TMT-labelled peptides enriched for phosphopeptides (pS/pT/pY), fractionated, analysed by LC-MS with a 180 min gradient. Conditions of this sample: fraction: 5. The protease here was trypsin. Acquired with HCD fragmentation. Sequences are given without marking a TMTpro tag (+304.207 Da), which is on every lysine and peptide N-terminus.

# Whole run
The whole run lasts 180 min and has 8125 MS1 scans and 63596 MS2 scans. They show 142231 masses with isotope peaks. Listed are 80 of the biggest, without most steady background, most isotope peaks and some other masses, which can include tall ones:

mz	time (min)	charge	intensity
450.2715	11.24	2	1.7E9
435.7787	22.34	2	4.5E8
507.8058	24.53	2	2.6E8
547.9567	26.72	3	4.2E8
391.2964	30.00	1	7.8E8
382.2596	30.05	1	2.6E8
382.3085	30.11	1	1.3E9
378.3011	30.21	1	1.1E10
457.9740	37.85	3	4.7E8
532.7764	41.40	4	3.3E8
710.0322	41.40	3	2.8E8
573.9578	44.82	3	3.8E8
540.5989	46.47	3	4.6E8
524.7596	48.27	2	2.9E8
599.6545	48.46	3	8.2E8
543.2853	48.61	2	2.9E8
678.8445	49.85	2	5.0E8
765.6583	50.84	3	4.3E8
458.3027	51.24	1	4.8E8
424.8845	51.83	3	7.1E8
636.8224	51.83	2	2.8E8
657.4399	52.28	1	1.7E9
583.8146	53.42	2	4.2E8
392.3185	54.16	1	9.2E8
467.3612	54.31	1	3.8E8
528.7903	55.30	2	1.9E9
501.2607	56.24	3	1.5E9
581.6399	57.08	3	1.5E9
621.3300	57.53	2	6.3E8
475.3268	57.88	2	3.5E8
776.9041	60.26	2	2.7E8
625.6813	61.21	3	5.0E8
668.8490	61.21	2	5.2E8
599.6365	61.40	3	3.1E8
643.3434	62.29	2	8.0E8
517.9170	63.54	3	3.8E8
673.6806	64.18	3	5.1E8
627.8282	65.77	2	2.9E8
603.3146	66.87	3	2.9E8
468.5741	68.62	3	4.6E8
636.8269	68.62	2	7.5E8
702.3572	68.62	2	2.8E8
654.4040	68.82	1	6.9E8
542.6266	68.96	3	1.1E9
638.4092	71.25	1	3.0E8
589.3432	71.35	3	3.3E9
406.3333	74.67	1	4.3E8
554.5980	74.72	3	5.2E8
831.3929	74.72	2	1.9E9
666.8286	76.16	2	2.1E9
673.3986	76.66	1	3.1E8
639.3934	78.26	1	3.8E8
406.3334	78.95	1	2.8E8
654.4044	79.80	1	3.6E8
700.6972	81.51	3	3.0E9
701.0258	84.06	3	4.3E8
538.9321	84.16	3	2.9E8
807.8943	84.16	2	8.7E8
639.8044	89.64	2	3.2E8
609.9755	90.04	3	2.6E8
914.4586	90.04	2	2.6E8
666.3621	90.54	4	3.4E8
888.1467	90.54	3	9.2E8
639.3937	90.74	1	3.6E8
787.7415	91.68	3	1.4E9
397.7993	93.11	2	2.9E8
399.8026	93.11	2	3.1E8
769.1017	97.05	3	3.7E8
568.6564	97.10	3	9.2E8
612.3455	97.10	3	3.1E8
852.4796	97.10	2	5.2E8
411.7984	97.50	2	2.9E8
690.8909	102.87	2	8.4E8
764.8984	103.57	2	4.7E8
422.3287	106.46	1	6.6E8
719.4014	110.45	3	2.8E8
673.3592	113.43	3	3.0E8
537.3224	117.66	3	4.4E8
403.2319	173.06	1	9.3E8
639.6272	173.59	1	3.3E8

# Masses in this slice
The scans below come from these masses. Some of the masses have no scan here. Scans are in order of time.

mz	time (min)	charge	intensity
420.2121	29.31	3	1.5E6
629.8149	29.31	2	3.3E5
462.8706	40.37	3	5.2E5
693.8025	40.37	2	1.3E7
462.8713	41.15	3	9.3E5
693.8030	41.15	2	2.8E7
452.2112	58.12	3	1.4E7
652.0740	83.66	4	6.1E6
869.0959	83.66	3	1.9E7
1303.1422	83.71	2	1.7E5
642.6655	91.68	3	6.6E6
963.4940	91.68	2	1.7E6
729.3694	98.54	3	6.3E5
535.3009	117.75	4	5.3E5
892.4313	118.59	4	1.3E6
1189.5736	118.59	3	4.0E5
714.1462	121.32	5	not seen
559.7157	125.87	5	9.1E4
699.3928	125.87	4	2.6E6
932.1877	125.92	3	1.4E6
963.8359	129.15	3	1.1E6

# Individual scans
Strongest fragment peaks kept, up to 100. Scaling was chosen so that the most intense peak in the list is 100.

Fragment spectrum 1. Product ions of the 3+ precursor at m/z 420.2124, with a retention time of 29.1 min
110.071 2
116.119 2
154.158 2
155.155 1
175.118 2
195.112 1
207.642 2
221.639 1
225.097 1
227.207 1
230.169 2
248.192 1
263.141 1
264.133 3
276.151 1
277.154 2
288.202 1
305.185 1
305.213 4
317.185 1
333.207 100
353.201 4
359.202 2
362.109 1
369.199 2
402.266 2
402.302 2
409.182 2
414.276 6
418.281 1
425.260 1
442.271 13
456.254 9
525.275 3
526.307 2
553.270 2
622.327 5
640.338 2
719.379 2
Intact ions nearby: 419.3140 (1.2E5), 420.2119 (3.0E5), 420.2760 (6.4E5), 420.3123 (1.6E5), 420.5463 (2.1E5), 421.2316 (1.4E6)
Match: HPPS(ph)PPSR
Confidence: firm, 99%
Labelled peaks:
ion	m/z
Imm-H	110.071
y1	175.118
b1²⁺	221.639
y5-H3PO4²⁺	263.141
whole tag	305.213
b4-H3PO4²⁺	353.201
y3	359.202
int PPS(ph)	362.109
y7²⁺	409.182
a1	414.276
b1	442.271
y4	456.254
y5-H3PO4	525.275
y6-H3PO4	622.327
y7-H3PO4	719.379

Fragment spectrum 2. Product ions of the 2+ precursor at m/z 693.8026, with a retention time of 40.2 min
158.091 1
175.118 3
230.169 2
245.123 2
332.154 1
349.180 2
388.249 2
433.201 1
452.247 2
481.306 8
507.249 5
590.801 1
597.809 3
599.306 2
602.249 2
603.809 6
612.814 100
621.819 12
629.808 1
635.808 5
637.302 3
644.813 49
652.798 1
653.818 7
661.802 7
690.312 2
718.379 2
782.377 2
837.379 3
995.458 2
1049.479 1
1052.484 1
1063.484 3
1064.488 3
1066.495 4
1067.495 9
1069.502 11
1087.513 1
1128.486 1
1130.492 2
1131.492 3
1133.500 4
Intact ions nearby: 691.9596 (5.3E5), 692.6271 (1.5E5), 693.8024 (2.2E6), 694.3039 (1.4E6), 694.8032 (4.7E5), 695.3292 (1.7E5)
Match: M(ox)FGGS(ph)GTSSR
Confidence: fair, 80%
Labelled peaks:
ion	m/z
y1-NH3	158.091
y1	175.118
y2-NH3	245.123
y3-NH3	332.154
y3	349.180
y4-NH3	433.201
b1	452.247
y5	507.249
p-H3PO4²⁺	644.813
p-CH4SO²⁺	661.802
y8-H3PO4	690.312
b5-H3PO4	782.377
y9-H3PO4	837.379

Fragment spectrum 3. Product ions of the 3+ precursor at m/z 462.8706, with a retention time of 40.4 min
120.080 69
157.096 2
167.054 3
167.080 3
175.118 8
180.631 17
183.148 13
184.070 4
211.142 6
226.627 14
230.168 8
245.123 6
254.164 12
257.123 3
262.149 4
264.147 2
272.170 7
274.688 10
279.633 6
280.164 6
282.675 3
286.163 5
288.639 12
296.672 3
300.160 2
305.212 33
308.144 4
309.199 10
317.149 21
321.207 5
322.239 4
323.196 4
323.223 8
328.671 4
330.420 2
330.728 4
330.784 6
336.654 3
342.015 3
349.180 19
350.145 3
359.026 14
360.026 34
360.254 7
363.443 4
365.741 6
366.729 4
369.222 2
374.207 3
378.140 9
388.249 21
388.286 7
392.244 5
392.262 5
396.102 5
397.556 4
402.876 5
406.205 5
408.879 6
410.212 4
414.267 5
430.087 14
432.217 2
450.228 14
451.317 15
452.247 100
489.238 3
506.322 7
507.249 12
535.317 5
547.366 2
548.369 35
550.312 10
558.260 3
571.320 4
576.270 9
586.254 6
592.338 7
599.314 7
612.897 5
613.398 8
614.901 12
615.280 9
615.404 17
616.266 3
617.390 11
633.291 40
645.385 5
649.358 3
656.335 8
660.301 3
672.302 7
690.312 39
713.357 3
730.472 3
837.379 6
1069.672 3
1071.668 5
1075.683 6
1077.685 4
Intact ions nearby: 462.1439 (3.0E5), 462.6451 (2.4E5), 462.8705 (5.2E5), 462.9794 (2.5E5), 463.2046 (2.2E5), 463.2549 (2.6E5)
Match: M(ox)FGGS(ph)GTSSR
Confidence: firm, 99%
Labelled peaks:
ion	m/z
Imm-F	120.080
y1	175.118
y2-NH3	245.123
y2	262.149
y6-H3PO4²⁺	288.639
whole tag	305.212
y7-H3PO4²⁺	317.149
y3	349.180
y4-H2O	432.217
y4	450.228
b1	452.247
y5-H2O	489.238
y5	507.249
b2-CH4SO	535.317
a2	571.320
y6-H3PO4	576.270
b3-CH4SO	592.338
b2	599.314
y7-H3PO4	633.291
b4-CH4SO	649.358
b3	656.335
y8-H3PO4	690.312
b4	713.357
y9-H3PO4	837.379

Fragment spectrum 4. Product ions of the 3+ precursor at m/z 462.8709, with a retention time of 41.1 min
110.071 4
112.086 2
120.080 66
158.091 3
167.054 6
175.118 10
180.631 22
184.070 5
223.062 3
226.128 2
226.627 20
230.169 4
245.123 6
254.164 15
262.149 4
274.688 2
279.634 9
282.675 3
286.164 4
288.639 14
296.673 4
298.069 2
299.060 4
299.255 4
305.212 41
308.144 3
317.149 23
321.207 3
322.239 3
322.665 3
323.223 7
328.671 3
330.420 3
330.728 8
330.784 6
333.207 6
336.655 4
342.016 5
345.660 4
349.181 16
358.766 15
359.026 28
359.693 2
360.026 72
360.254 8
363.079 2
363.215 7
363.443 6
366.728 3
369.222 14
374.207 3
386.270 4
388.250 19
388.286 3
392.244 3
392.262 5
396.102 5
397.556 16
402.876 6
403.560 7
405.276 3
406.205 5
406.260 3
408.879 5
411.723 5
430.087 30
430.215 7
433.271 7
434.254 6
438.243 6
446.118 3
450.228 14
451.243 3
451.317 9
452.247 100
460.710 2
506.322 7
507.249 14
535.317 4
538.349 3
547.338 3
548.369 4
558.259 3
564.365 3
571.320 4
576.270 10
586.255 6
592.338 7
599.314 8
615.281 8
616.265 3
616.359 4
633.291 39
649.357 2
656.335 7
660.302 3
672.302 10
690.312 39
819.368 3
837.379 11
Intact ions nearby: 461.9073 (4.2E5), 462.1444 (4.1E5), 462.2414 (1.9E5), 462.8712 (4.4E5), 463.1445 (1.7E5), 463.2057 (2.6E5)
The same precursor as scan 3. Shared peaks include scan 3's b1, b2, b3, y1, y2, y3, y4 and y5.
Match: M(ox)FGGS(ph)GTSSR
Confidence: firm, 99%
Labelled peaks:
ion	m/z
Imm-R-NH3	112.086
Imm-F	120.080
y1-NH3	158.091
y1	175.118
y2-NH3	245.123
y2	262.149
y6-H3PO4²⁺	288.639
whole tag	305.212
y7-H3PO4²⁺	317.149
y8-H3PO4²⁺	345.660
y3	349.181
p-H3PO4³⁺	430.215
y4	450.228
b1	452.247
y5	507.249
b2-CH4SO	535.317
a2	571.320
y6-H3PO4	576.270
b3-CH4SO	592.338
b2	599.314
y7-H3PO4	633.291
b4-CH4SO	649.357
b3	656.335
y8-H3PO4	690.312
y9-H3PO4	837.379

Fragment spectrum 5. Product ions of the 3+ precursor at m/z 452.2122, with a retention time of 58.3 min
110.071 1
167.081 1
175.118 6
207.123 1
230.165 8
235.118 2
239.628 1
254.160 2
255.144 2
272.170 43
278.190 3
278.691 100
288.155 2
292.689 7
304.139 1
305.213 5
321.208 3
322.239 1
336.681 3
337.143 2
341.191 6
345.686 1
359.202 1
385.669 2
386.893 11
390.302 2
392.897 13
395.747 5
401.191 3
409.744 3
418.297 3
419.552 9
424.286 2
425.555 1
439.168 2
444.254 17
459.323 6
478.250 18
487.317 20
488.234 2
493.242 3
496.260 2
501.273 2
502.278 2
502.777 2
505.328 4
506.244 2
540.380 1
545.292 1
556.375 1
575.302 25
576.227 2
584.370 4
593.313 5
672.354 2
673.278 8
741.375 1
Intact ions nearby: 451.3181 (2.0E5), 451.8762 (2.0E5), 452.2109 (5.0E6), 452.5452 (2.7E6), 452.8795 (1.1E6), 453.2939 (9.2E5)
Match: LS(ph)PPHS(ph)PR
Confidence: firm, 99%
Labelled peaks:
ion	m/z
Imm-H	110.071
y1	175.118
int PH-CO	207.123
int PH	235.118
y4-H3PO4²⁺	239.628
y2-H2O	254.160
y2-NH3	255.144
y2	272.170
y5-H3PO4²⁺	288.155
whole tag	305.213
y6-H3PO4²⁺	336.681
y5²⁺	337.143
y3-H3PO4	341.191
y6²⁺	385.669
a1	390.302
b5-H3PO4²⁺	409.744
b1	418.297
p-H3PO4³⁺	419.552
y3	439.168
y4-H3PO4	478.250
b2-H3PO4	487.317
b6-H3PO4²⁺	493.242
y5-H3PO4	575.302
y4	576.227
b3-H3PO4	584.370
y6-H3PO4	672.354
y5	673.278

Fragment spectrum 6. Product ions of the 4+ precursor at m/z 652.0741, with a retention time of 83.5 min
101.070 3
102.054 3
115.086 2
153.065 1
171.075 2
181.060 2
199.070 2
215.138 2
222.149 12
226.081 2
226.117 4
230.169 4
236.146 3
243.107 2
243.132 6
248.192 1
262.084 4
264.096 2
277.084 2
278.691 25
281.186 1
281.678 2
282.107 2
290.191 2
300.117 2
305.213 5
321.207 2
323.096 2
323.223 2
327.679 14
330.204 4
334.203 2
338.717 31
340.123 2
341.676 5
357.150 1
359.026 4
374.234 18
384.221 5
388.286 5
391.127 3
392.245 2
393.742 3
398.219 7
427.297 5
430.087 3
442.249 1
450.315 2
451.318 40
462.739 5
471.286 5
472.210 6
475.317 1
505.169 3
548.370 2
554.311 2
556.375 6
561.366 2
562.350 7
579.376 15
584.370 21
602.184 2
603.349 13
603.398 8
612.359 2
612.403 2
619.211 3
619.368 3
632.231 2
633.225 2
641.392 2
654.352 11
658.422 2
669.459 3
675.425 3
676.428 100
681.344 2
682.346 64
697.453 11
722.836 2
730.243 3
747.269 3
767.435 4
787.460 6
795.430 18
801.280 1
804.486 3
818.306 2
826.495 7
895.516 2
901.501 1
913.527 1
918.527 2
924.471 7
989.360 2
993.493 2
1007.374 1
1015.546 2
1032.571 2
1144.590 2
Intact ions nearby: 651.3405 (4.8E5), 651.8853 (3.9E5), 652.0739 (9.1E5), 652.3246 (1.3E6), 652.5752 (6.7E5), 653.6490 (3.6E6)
Match: S(ph)PLIESTANM(ox)ENNQPQK
Confidence: firm, 99%
Labelled peaks:
ion	m/z
Imm-Q	101.070
Imm-E	102.054
int IE-CO	215.138
int QP	226.117
int NQ	243.107
int IE	243.132
int NM(ox)	262.084
int M(ox)E	277.084
y2-NH3²⁺	281.678
y2²⁺	290.191
whole tag	305.213
y3-NH3²⁺	330.204
y3²⁺	338.717
int NNQ	357.150
int NM(ox)E	391.127
y1	451.318
b2-H3PO4	471.286
b1	472.210
int NM(ox)EN	505.169
y2-H2O	561.366
y2-NH3	562.350
y2	579.376
b3-H3PO4	584.370
a3	654.352
y3	676.428
b3	682.346
b4-H3PO4	697.453
a4	767.435
y4-NH3	787.460
b4	795.430
y4	804.486
b5-H3PO4	826.495
y5-NH3	901.501
b6-H3PO4	913.527
y5	918.527
b5	924.471
b6-H2O	993.493
y6-NH3	1015.546
y6	1032.571
y7-NH3	1144.590

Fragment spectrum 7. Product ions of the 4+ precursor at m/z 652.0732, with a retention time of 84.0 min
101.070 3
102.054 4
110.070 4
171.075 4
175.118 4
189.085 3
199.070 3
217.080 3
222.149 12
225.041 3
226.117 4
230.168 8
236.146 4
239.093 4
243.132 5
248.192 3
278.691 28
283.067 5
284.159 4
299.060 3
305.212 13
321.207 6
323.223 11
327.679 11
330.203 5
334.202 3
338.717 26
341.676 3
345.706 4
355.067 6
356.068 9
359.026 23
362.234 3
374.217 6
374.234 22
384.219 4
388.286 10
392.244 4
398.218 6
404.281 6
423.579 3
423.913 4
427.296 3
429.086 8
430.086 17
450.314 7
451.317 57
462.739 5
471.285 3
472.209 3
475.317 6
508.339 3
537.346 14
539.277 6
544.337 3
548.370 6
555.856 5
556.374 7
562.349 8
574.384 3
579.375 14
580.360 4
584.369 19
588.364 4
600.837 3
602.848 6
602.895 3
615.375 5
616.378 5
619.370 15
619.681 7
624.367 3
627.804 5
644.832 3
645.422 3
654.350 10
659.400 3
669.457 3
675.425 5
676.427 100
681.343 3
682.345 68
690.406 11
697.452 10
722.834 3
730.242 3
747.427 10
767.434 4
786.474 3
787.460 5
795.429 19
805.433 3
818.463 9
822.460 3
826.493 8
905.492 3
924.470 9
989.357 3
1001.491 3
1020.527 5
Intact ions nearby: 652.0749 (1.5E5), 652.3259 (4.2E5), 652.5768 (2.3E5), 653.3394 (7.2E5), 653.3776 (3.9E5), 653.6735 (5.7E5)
Same precursor as scan 6. Recurring here: that scan's b1, b3, b4, b5, y1, y2, y3 and y3²⁺.
Match: S(ph)PLIESTANM(ox)ENNQPQK
Confidence: firm, 98%
Labelled peaks:
ion	m/z
Imm-Q	101.070
Imm-E	102.054
int ST-H2O	171.075
int ST	189.085
int ES-H2O	199.070
int ES	217.080
int QP	226.117
int IE	243.132
whole tag	305.212
y3-NH3²⁺	330.203
y3²⁺	338.717
y1	451.317
b2-H3PO4	471.285
b1	472.209
y2-NH3	562.349
y2	579.375
b3-H3PO4	584.369
a3	654.350
y3-NH3	659.400
y3	676.427
b3	682.345
b4-H3PO4	697.452
a4	767.434
y4-H2O	786.474
y4-NH3	787.460
b4	795.429
b5-H3PO4	826.493
b5	924.470

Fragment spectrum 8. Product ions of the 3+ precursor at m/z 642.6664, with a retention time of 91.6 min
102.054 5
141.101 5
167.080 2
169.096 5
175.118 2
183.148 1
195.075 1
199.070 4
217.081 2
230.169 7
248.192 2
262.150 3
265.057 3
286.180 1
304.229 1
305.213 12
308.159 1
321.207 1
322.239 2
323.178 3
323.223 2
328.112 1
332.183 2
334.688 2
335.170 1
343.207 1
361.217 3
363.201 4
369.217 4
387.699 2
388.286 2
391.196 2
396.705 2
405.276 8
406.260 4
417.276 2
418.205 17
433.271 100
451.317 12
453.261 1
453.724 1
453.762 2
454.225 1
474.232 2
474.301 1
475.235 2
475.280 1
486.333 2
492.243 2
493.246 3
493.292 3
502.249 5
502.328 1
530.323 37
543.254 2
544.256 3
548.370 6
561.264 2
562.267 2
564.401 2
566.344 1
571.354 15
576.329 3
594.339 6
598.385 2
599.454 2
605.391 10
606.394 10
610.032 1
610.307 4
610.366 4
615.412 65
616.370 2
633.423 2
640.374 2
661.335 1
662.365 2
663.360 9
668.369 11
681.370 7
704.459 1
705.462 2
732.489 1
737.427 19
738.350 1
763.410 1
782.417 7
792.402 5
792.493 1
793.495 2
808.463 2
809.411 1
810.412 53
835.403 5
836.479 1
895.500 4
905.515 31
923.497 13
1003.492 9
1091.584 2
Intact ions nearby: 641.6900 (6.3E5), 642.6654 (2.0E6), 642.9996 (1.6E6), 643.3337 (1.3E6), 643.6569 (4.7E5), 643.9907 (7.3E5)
Match: TSTSEIPAPS(ph)PIVSR
Confidence: firm, 99%
Labelled peaks:
ion	m/z
Imm-E	102.054
y1	175.118
y2	262.150
y5²⁺	286.180
whole tag	305.213
y3-H2O	343.207
y3	361.217
y7-H3PO4²⁺	369.217
b1	406.260
y7²⁺	418.205
y9-H3PO4²⁺	453.261
y8²⁺	453.724
y4	474.301
b2-H2O	475.280
y9-H2O²⁺	493.246
b2	493.292
y9²⁺	502.249
a3	566.344
y5	571.354
b3-H2O	576.329
b3	594.339
y6-H3PO4	640.374
b4-H2O	663.360
y13-H3PO4²⁺	668.369
b4	681.370
y7-H3PO4	737.427
y6	738.350
a5	782.417
b5-H2O	792.402
y8-H3PO4	808.463
b5	810.412
y7	835.403
a6	895.500
y9-H3PO4	905.515
b6	923.497
y9	1003.492
b8	1091.584

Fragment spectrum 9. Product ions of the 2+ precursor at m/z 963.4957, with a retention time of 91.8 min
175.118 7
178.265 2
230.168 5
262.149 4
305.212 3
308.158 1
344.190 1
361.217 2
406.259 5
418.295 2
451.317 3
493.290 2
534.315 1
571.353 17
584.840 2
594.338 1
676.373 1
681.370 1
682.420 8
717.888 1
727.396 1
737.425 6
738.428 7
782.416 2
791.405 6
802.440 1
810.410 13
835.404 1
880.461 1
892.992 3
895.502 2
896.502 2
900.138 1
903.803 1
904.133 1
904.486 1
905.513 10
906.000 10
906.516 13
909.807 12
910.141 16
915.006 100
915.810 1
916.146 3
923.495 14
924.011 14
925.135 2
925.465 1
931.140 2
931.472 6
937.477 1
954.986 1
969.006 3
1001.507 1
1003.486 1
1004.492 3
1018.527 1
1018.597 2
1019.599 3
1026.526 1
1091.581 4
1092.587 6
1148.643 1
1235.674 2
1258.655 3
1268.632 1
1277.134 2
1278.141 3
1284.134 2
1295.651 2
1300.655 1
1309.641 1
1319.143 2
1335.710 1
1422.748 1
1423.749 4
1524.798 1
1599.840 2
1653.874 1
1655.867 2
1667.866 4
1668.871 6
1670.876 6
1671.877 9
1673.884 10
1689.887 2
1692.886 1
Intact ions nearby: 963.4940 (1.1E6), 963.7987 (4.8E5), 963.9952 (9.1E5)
The same neutral mass as scan 8, in a different charge state and at about the same time. The peaks in common include scan 8's b6, b8, y1, y2, y3, y5, y7 and y9.
Match: TSTSEIPAPS(ph)PIVSR
Confidence: firm, 99%
Labelled peaks:
ion	m/z
y1	175.118
y2	262.149
whole tag	305.212
y3-NH3	344.190
y3	361.217
b1	406.259
b2	493.290
y5	571.353
b3	594.338
b4	681.370
y7-H3PO4	737.425
a5	782.416
b5	810.410
y7	835.404
a6	895.502
y9-H3PO4	905.513
b6	923.495
p-NH3²⁺	954.986
y9	1003.486
y10-H3PO4	1018.597
b8	1091.581
b8 13C	1092.587
y13-H3PO4	1335.710
y14-H3PO4	1422.748

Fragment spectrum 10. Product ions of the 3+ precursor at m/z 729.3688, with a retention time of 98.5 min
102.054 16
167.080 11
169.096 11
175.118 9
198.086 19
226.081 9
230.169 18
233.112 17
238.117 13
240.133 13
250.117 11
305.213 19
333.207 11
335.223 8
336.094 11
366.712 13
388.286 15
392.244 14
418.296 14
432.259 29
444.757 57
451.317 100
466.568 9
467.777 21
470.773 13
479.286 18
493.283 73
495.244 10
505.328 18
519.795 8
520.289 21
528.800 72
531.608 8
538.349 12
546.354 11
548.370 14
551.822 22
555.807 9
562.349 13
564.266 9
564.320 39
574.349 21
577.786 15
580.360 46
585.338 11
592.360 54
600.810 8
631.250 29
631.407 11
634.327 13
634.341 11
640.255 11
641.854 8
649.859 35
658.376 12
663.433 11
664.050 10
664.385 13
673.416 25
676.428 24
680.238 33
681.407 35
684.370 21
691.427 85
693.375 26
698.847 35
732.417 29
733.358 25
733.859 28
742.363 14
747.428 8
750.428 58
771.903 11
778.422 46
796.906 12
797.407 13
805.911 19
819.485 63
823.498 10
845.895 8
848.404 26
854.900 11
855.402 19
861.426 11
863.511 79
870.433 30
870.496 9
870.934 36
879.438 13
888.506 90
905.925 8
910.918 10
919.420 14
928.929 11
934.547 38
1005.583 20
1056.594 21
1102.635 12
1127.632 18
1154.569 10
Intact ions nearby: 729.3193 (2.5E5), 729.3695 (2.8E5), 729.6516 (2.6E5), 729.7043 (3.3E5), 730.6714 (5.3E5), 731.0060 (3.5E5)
Match: SLSVQS(ph)PAALS(ph)TEK
Confidence: firm, 98%
Labelled peaks:
ion	m/z
Imm-E	102.054
int PA	169.096
int PAA	240.133
whole tag	305.213
int S(ph)PA	336.094
b1	392.244
y5-H3PO4²⁺	432.259
y1	451.317
y6-H3PO4²⁺	467.777
b2	505.328
y8-H3PO4²⁺	551.822
y2-H2O	562.349
b3-H2O	574.349
y2	580.360
b3	592.360
y8²⁺	600.810
a4	663.433
y3-NH3	664.385
b4-H2O	673.416
y3	681.407
b4	691.427
y4-H3PO4	750.428
b5	819.485
y4	848.404
y5-H3PO4	863.511
b6-H3PO4	888.506
y6-H3PO4	934.547
y7-H3PO4	1005.583
b8-H3PO4	1056.594
y8-H3PO4	1102.635
b9-H3PO4	1127.632
b8	1154.569

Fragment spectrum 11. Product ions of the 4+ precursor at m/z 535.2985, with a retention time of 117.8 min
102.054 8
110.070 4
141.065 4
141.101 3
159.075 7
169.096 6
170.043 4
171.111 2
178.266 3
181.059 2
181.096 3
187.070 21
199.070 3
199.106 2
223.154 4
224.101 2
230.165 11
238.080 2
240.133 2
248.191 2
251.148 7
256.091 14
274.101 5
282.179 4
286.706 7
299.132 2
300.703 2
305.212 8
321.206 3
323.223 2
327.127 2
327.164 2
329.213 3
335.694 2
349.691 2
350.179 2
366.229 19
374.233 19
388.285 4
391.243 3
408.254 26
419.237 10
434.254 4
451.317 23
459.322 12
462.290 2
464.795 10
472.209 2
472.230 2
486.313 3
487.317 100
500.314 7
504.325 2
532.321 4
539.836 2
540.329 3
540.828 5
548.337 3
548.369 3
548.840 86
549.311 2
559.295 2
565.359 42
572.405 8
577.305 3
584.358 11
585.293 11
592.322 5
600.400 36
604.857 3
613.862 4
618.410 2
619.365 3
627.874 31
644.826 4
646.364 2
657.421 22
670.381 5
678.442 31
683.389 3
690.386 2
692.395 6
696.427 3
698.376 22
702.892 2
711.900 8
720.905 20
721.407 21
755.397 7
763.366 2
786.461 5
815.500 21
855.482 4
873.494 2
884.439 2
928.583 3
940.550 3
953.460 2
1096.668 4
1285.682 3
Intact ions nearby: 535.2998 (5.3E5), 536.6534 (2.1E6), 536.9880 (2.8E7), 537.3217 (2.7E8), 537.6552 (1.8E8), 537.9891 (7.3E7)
Match: S(ph)LLGESAPALHLNK
Confidence: firm, 99%
Labelled peaks:
ion	m/z
Imm-E	102.054
Imm-H	110.070
int SA-H2O	141.065
int AP-CO	141.101
int SA	159.075
int AP	169.096
int LG	171.111
int GE	187.070
int LH-CO	223.154
int APA	240.133
int LH	251.148
int GES-H2O	256.091
int GES	274.101
int PAL	282.179
whole tag	305.212
int SAPA	327.164
y7³⁺	366.229
y4²⁺	408.254
int PALH	419.237
y1	451.317
y5²⁺	464.795
b1	472.209
b2-H3PO4	487.317
y6²⁺	500.314
int PALHL	532.321
y7-NH3²⁺	540.329
y2-NH3	548.337
y7²⁺	548.840
y2	565.359
y8²⁺	584.358
b2	585.293
b3-H3PO4	600.400
y9-NH3²⁺	619.365
y9²⁺	627.874
int PALHLN	646.364
b4-H3PO4	657.421
a3	670.381
y3	678.442
y10-H2O²⁺	683.389
y10²⁺	692.395
b3	698.376
y11-H2O²⁺	711.900
y11²⁺	720.905
y11²⁺ 13C	721.407
b4	755.397
b5-H3PO4	786.461
y4	815.500
b6-H3PO4	873.494
b5	884.439
y5	928.583
b6-H2O	953.460
y7	1096.668

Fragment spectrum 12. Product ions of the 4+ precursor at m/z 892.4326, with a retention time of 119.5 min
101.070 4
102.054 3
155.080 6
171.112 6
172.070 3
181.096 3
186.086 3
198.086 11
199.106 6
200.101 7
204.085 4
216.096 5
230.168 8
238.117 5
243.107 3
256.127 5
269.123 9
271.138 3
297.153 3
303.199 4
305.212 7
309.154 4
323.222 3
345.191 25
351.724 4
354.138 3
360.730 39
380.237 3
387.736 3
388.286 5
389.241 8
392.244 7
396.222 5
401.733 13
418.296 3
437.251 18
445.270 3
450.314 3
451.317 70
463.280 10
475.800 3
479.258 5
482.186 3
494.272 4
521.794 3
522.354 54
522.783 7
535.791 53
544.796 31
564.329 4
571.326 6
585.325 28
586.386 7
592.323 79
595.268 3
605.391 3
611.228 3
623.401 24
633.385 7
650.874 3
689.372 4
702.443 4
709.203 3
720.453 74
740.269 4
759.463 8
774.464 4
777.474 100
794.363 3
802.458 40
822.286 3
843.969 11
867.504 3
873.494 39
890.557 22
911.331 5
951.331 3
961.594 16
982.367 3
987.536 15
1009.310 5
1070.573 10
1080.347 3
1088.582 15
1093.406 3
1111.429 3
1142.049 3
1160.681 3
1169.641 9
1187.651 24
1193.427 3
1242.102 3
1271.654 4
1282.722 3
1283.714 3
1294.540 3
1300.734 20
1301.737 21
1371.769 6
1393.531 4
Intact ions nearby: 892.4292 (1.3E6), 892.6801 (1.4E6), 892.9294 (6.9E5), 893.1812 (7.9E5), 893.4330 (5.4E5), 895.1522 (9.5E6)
Match: SAEPLANTVLAS(ph)ET(ph)EEEGNAQALGPTAK
Confidence: good, 90%
Labelled peaks:
ion	m/z
Imm-Q	101.070
Imm-E	102.054
int GP	155.080
int LG	171.112
int GN	172.070
int PT-H2O	181.096
int AN	186.086
int NT-H2O	198.086
int PT	199.106
int AQ	200.101
int NT	216.096
int GPT-H2O	238.117
int GNA	243.107
int GPT	256.127
int AQA	271.138
y3-H2O²⁺	303.199
whole tag	305.212
y4-H2O²⁺	351.724
y4²⁺	360.730
y5-H2O²⁺	380.237
y5²⁺	389.241
b1	392.244
int PLAN	396.222
b2-H2O	445.270
y1	451.317
b2	463.280
y2	522.354
a3	564.329
b3	592.323
y3-H2O	605.391
y3	623.401
b4	689.372
y4-H2O	702.443
y4	720.453
y5-H2O	759.463
a5	774.464
y5	777.474
b5	802.458
b6	873.494
y6	890.557
y7	961.594
b7	987.536
b8-H2O	1070.573
b8	1088.582
y9	1160.681
b9-H2O	1169.641
b9	1187.651
b10-H2O	1282.722
b10-NH3	1283.714
b10	1300.734
b10 13C	1301.737
b11	1371.769

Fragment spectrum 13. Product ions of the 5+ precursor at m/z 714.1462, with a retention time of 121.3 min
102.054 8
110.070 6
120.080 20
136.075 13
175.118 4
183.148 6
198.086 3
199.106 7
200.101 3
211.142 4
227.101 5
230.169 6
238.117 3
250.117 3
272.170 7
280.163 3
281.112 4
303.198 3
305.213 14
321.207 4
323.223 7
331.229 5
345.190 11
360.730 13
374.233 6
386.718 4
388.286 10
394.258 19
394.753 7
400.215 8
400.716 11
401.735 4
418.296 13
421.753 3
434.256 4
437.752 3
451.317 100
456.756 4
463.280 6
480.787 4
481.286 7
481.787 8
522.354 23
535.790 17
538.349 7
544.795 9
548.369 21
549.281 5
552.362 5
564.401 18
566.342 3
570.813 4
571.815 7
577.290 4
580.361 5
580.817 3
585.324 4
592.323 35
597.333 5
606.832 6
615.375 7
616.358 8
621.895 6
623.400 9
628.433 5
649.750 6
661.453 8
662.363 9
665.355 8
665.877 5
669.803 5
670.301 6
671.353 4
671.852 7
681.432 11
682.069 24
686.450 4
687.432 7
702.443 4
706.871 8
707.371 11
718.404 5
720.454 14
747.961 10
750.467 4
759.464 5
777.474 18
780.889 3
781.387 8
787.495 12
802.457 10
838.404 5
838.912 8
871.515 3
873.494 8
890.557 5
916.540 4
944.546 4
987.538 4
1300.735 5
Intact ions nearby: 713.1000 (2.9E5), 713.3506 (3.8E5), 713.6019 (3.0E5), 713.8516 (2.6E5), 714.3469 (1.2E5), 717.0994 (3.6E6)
Match: SAEPLANT(ph)VLAS(ph)ETEEEGNAQALGPTAK
Confidence: tentative, 50%
Lower-ranked matches: SAEPLANT(ph)VLASET(ph)EEEGNAQALGPTAK [speculative, 20%]; SAEPLANTVLAS(ph)ET(ph)EEEGNAQALGPTAK [speculative, 15%]
Same sequence; the site is what is uncertain.
Labelled peaks (first sequence):
ion	m/z
Imm-E	102.054
y3-H2O²⁺	303.198
whole tag	305.213
y4²⁺	360.730
y1	451.317
b2	463.280
y2	522.354
b3	592.323
y3	623.400
y4-H2O	702.443
y4	720.454
y5-H2O	759.464
y5	777.474
b5	802.457
b6	873.494
y6	890.557
b7	987.538

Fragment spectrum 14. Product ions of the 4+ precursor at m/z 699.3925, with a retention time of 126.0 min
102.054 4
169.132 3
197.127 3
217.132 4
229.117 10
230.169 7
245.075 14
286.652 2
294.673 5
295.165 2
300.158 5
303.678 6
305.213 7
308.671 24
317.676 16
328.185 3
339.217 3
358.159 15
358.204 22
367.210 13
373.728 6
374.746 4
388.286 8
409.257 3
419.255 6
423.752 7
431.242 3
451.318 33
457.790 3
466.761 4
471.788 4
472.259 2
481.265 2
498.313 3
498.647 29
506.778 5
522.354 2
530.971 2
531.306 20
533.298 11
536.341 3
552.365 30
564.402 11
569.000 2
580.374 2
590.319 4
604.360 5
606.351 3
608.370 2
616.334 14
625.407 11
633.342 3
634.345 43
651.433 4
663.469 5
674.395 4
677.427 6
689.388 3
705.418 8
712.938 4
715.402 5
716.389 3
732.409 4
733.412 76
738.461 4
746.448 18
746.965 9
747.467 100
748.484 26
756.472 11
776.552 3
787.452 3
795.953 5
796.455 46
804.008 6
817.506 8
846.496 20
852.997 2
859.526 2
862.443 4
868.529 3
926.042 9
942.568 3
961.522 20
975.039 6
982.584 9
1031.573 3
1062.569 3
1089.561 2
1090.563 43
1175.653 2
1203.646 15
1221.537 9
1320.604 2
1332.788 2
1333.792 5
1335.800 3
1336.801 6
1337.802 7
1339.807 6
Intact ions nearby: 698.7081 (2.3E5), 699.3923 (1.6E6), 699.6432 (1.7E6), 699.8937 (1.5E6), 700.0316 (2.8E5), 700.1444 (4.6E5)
Match: NNTVIDELPFKS(ph)PVTK
Confidence: firm, 99%
Labelled peaks:
ion	m/z
Imm-E	102.054
int PV-CO	169.132
int PV	197.127
int ID	229.117
int DE	245.075
whole tag	305.213
int VID	328.185
int IDE	358.159
y4²⁺	374.746
y5-H3PO4²⁺	409.257
b1	419.255
y1	451.318
y8³⁺	531.306
b2	533.298
y2	552.365
y9³⁺	569.000
int FK	580.374
a3	606.351
b3-H2O	616.334
y6-H3PO4²⁺	625.407
b3	634.345
y3	651.433
y6²⁺	674.395
int PFK	677.427
a4	705.418
b4-H2O	715.402
b4-NH3	716.389
b4	733.412
y8-H3PO4²⁺	747.467
y4	748.484
y8-H2O²⁺	787.452
y8²⁺	796.455
y9-H3PO4²⁺	804.008
y5-H3PO4	817.506
b5	846.496
y9²⁺	852.997
y10-H3PO4²⁺	868.529
y11-H3PO4²⁺	926.042
b6	961.522
y11²⁺	975.039
y12-H3PO4²⁺	982.584
y12²⁺	1031.573
a7	1062.569
b7	1090.563
a8	1175.653
b8	1203.646

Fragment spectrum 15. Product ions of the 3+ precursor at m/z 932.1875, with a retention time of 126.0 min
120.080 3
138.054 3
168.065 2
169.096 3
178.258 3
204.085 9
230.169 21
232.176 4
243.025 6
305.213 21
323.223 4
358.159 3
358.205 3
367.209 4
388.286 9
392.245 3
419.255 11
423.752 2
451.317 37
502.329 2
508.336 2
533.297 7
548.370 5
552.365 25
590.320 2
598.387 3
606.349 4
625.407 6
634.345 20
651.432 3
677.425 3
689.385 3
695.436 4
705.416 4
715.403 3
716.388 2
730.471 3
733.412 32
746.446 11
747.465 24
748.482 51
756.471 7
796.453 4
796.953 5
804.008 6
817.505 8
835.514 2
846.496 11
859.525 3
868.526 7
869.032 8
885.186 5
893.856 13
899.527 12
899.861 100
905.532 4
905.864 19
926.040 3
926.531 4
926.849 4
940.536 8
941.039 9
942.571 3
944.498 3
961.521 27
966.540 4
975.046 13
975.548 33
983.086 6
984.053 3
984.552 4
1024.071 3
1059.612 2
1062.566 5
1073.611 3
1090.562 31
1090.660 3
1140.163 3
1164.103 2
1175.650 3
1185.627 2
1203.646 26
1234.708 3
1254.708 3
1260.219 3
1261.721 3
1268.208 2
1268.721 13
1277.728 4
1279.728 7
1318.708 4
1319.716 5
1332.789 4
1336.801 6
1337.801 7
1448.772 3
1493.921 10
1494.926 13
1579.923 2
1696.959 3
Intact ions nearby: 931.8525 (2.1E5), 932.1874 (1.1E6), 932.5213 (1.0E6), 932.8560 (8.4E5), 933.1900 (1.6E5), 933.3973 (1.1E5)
The same neutral mass as scan 14, in a different charge state and at about the same time. Recurring here: scan 14's b6, b7, b8, y1, y2, y3, y4 and y8²⁺.
Match: NNTVIDELPFKS(ph)PVTK
Confidence: firm, 99%
Labelled peaks:
ion	m/z
Imm-F	120.080
whole tag	305.213
int IDE	358.159
b1	419.255
y1	451.317
b2	533.297
y2	552.365
a3	606.349
y6-H3PO4²⁺	625.407
b3	634.345
y3	651.432
int PFK	677.425
a4	705.416
b4-H2O	715.403
b4-NH3	716.388
y4-H2O	730.471
b4	733.412
y8-H3PO4²⁺	747.465
y4	748.482
y8²⁺	796.453
y8²⁺ 13C	796.953
y9-H3PO4²⁺	804.008
y5-H3PO4	817.505
b5	846.496
y10-H3PO4²⁺	868.526
y10-H3PO4²⁺ 13C	869.032
p-H3PO4³⁺	899.527
y11-H3PO4²⁺	926.040
b11²⁺	940.536
b11²⁺ 13C	941.039
b6-NH3	944.498
b6	961.521
a7	1062.566
b7	1090.562
b15-NH3²⁺	1164.103
a8	1175.650
b8-H2O	1185.627
b8	1203.646
y8-H3PO4	1493.921
y8-H3PO4 13C	1494.926

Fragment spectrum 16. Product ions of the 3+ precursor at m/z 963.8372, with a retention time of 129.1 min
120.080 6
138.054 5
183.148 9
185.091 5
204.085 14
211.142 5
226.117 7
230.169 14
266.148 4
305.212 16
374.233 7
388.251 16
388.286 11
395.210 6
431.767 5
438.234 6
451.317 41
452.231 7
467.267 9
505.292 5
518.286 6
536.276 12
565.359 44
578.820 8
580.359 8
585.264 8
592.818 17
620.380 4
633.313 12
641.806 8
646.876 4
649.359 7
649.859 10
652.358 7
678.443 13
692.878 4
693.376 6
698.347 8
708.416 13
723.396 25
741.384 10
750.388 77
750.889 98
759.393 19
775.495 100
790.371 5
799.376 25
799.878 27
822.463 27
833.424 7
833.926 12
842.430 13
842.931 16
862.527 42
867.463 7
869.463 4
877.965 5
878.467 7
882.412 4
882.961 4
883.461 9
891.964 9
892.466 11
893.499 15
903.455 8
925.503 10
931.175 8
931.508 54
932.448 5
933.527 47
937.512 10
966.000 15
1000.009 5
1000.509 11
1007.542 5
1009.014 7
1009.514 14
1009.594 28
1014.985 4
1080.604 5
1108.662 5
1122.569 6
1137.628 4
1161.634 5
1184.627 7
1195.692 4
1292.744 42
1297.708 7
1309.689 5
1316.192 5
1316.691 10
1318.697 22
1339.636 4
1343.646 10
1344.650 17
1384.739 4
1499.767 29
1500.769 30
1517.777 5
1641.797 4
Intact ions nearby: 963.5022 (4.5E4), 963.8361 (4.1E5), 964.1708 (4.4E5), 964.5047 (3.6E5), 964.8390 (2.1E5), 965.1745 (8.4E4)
Match: S(ph)GSDRNPAILSDPSVFSPLNK
Confidence: tentative, 50%
Lower-ranked matches: SGS(ph)DRNPAILSDPSVFSPLNK [tentative, 45%]
Same sequence; the site is what is uncertain.
Labelled peaks (first sequence):
ion	m/z
Imm-F	120.080
int PL-CO	183.148
int PS	185.091
int PL	211.142
whole tag	305.212
y4²⁺	388.251
b5-H3PO4²⁺	395.210
y5²⁺	431.767
y1	451.317
b6-H3PO4²⁺	452.231
b3-H3PO4	518.286
b8-H3PO4²⁺	536.276
y2	565.359
b8²⁺	585.264
b9-H3PO4²⁺	592.818
b4-H3PO4	633.313
b9²⁺	641.806
y9²⁺	646.876
b10-H3PO4²⁺	649.359
b10-H3PO4²⁺ 13C	649.859
y3	678.443
b11-H3PO4²⁺	692.878
b11-H3PO4²⁺ 13C	693.376
b10²⁺	698.347
b12-H3PO4²⁺	750.388
b12-H3PO4²⁺ 13C	750.889
y4	775.495
b12-H2O²⁺	790.371
b12²⁺	799.376
b12²⁺ 13C	799.878
b14-H3PO4²⁺	842.430
b14-H3PO4²⁺ 13C	842.931
y5	862.527
b14-H2O²⁺	882.412
b15-H3PO4²⁺	891.964
b15-H3PO4²⁺ 13C	892.466
b6-H3PO4	903.455
p-H3PO4³⁺	931.175
b7-H3PO4	1000.509
b17-H3PO4²⁺	1009.014
b17-H3PO4²⁺ 13C	1009.514
y6	1009.594
y7	1108.662
y18²⁺	1137.628
b9-H3PO4	1184.627
y8	1195.692
y9	1292.744
b10-H3PO4	1297.708
b11-H3PO4	1384.739
b12-H3PO4	1499.767
b12-H3PO4 13C	1500.769

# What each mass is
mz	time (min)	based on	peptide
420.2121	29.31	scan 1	HPPS(ph)PPSR
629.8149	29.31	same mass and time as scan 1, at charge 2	HPPS(ph)PPSR
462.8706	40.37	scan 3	M(ox)FGGS(ph)GTSSR
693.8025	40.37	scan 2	M(ox)FGGS(ph)GTSSR (uncertain)
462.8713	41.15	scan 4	M(ox)FGGS(ph)GTSSR
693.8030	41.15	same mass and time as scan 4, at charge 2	M(ox)FGGS(ph)GTSSR
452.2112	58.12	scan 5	LS(ph)PPHS(ph)PR
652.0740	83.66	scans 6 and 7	S(ph)PLIESTANM(ox)ENNQPQK
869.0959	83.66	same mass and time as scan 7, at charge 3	S(ph)PLIESTANM(ox)ENNQPQK
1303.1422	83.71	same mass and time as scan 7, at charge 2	S(ph)PLIESTANM(ox)ENNQPQK
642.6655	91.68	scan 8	TSTSEIPAPS(ph)PIVSR
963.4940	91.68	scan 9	TSTSEIPAPS(ph)PIVSR
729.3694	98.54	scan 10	SLSVQS(ph)PAALS(ph)TEK
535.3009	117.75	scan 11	S(ph)LLGESAPALHLNK
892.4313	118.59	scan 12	SAEPLANTVLAS(ph)ET(ph)EEEGNAQALGPTAK
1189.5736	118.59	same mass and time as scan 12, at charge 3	SAEPLANTVLAS(ph)ET(ph)EEEGNAQALGPTAK
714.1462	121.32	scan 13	SAEPLANT(ph)VLAS(ph)ETEEEGNAQALGPTAK (site uncertain)
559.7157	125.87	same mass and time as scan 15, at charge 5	NNTVIDELPFKS(ph)PVTK
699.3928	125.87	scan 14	NNTVIDELPFKS(ph)PVTK
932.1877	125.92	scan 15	NNTVIDELPFKS(ph)PVTK
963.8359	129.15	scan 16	S(ph)GSDRNPAILSDPSVFSPLNK (site uncertain)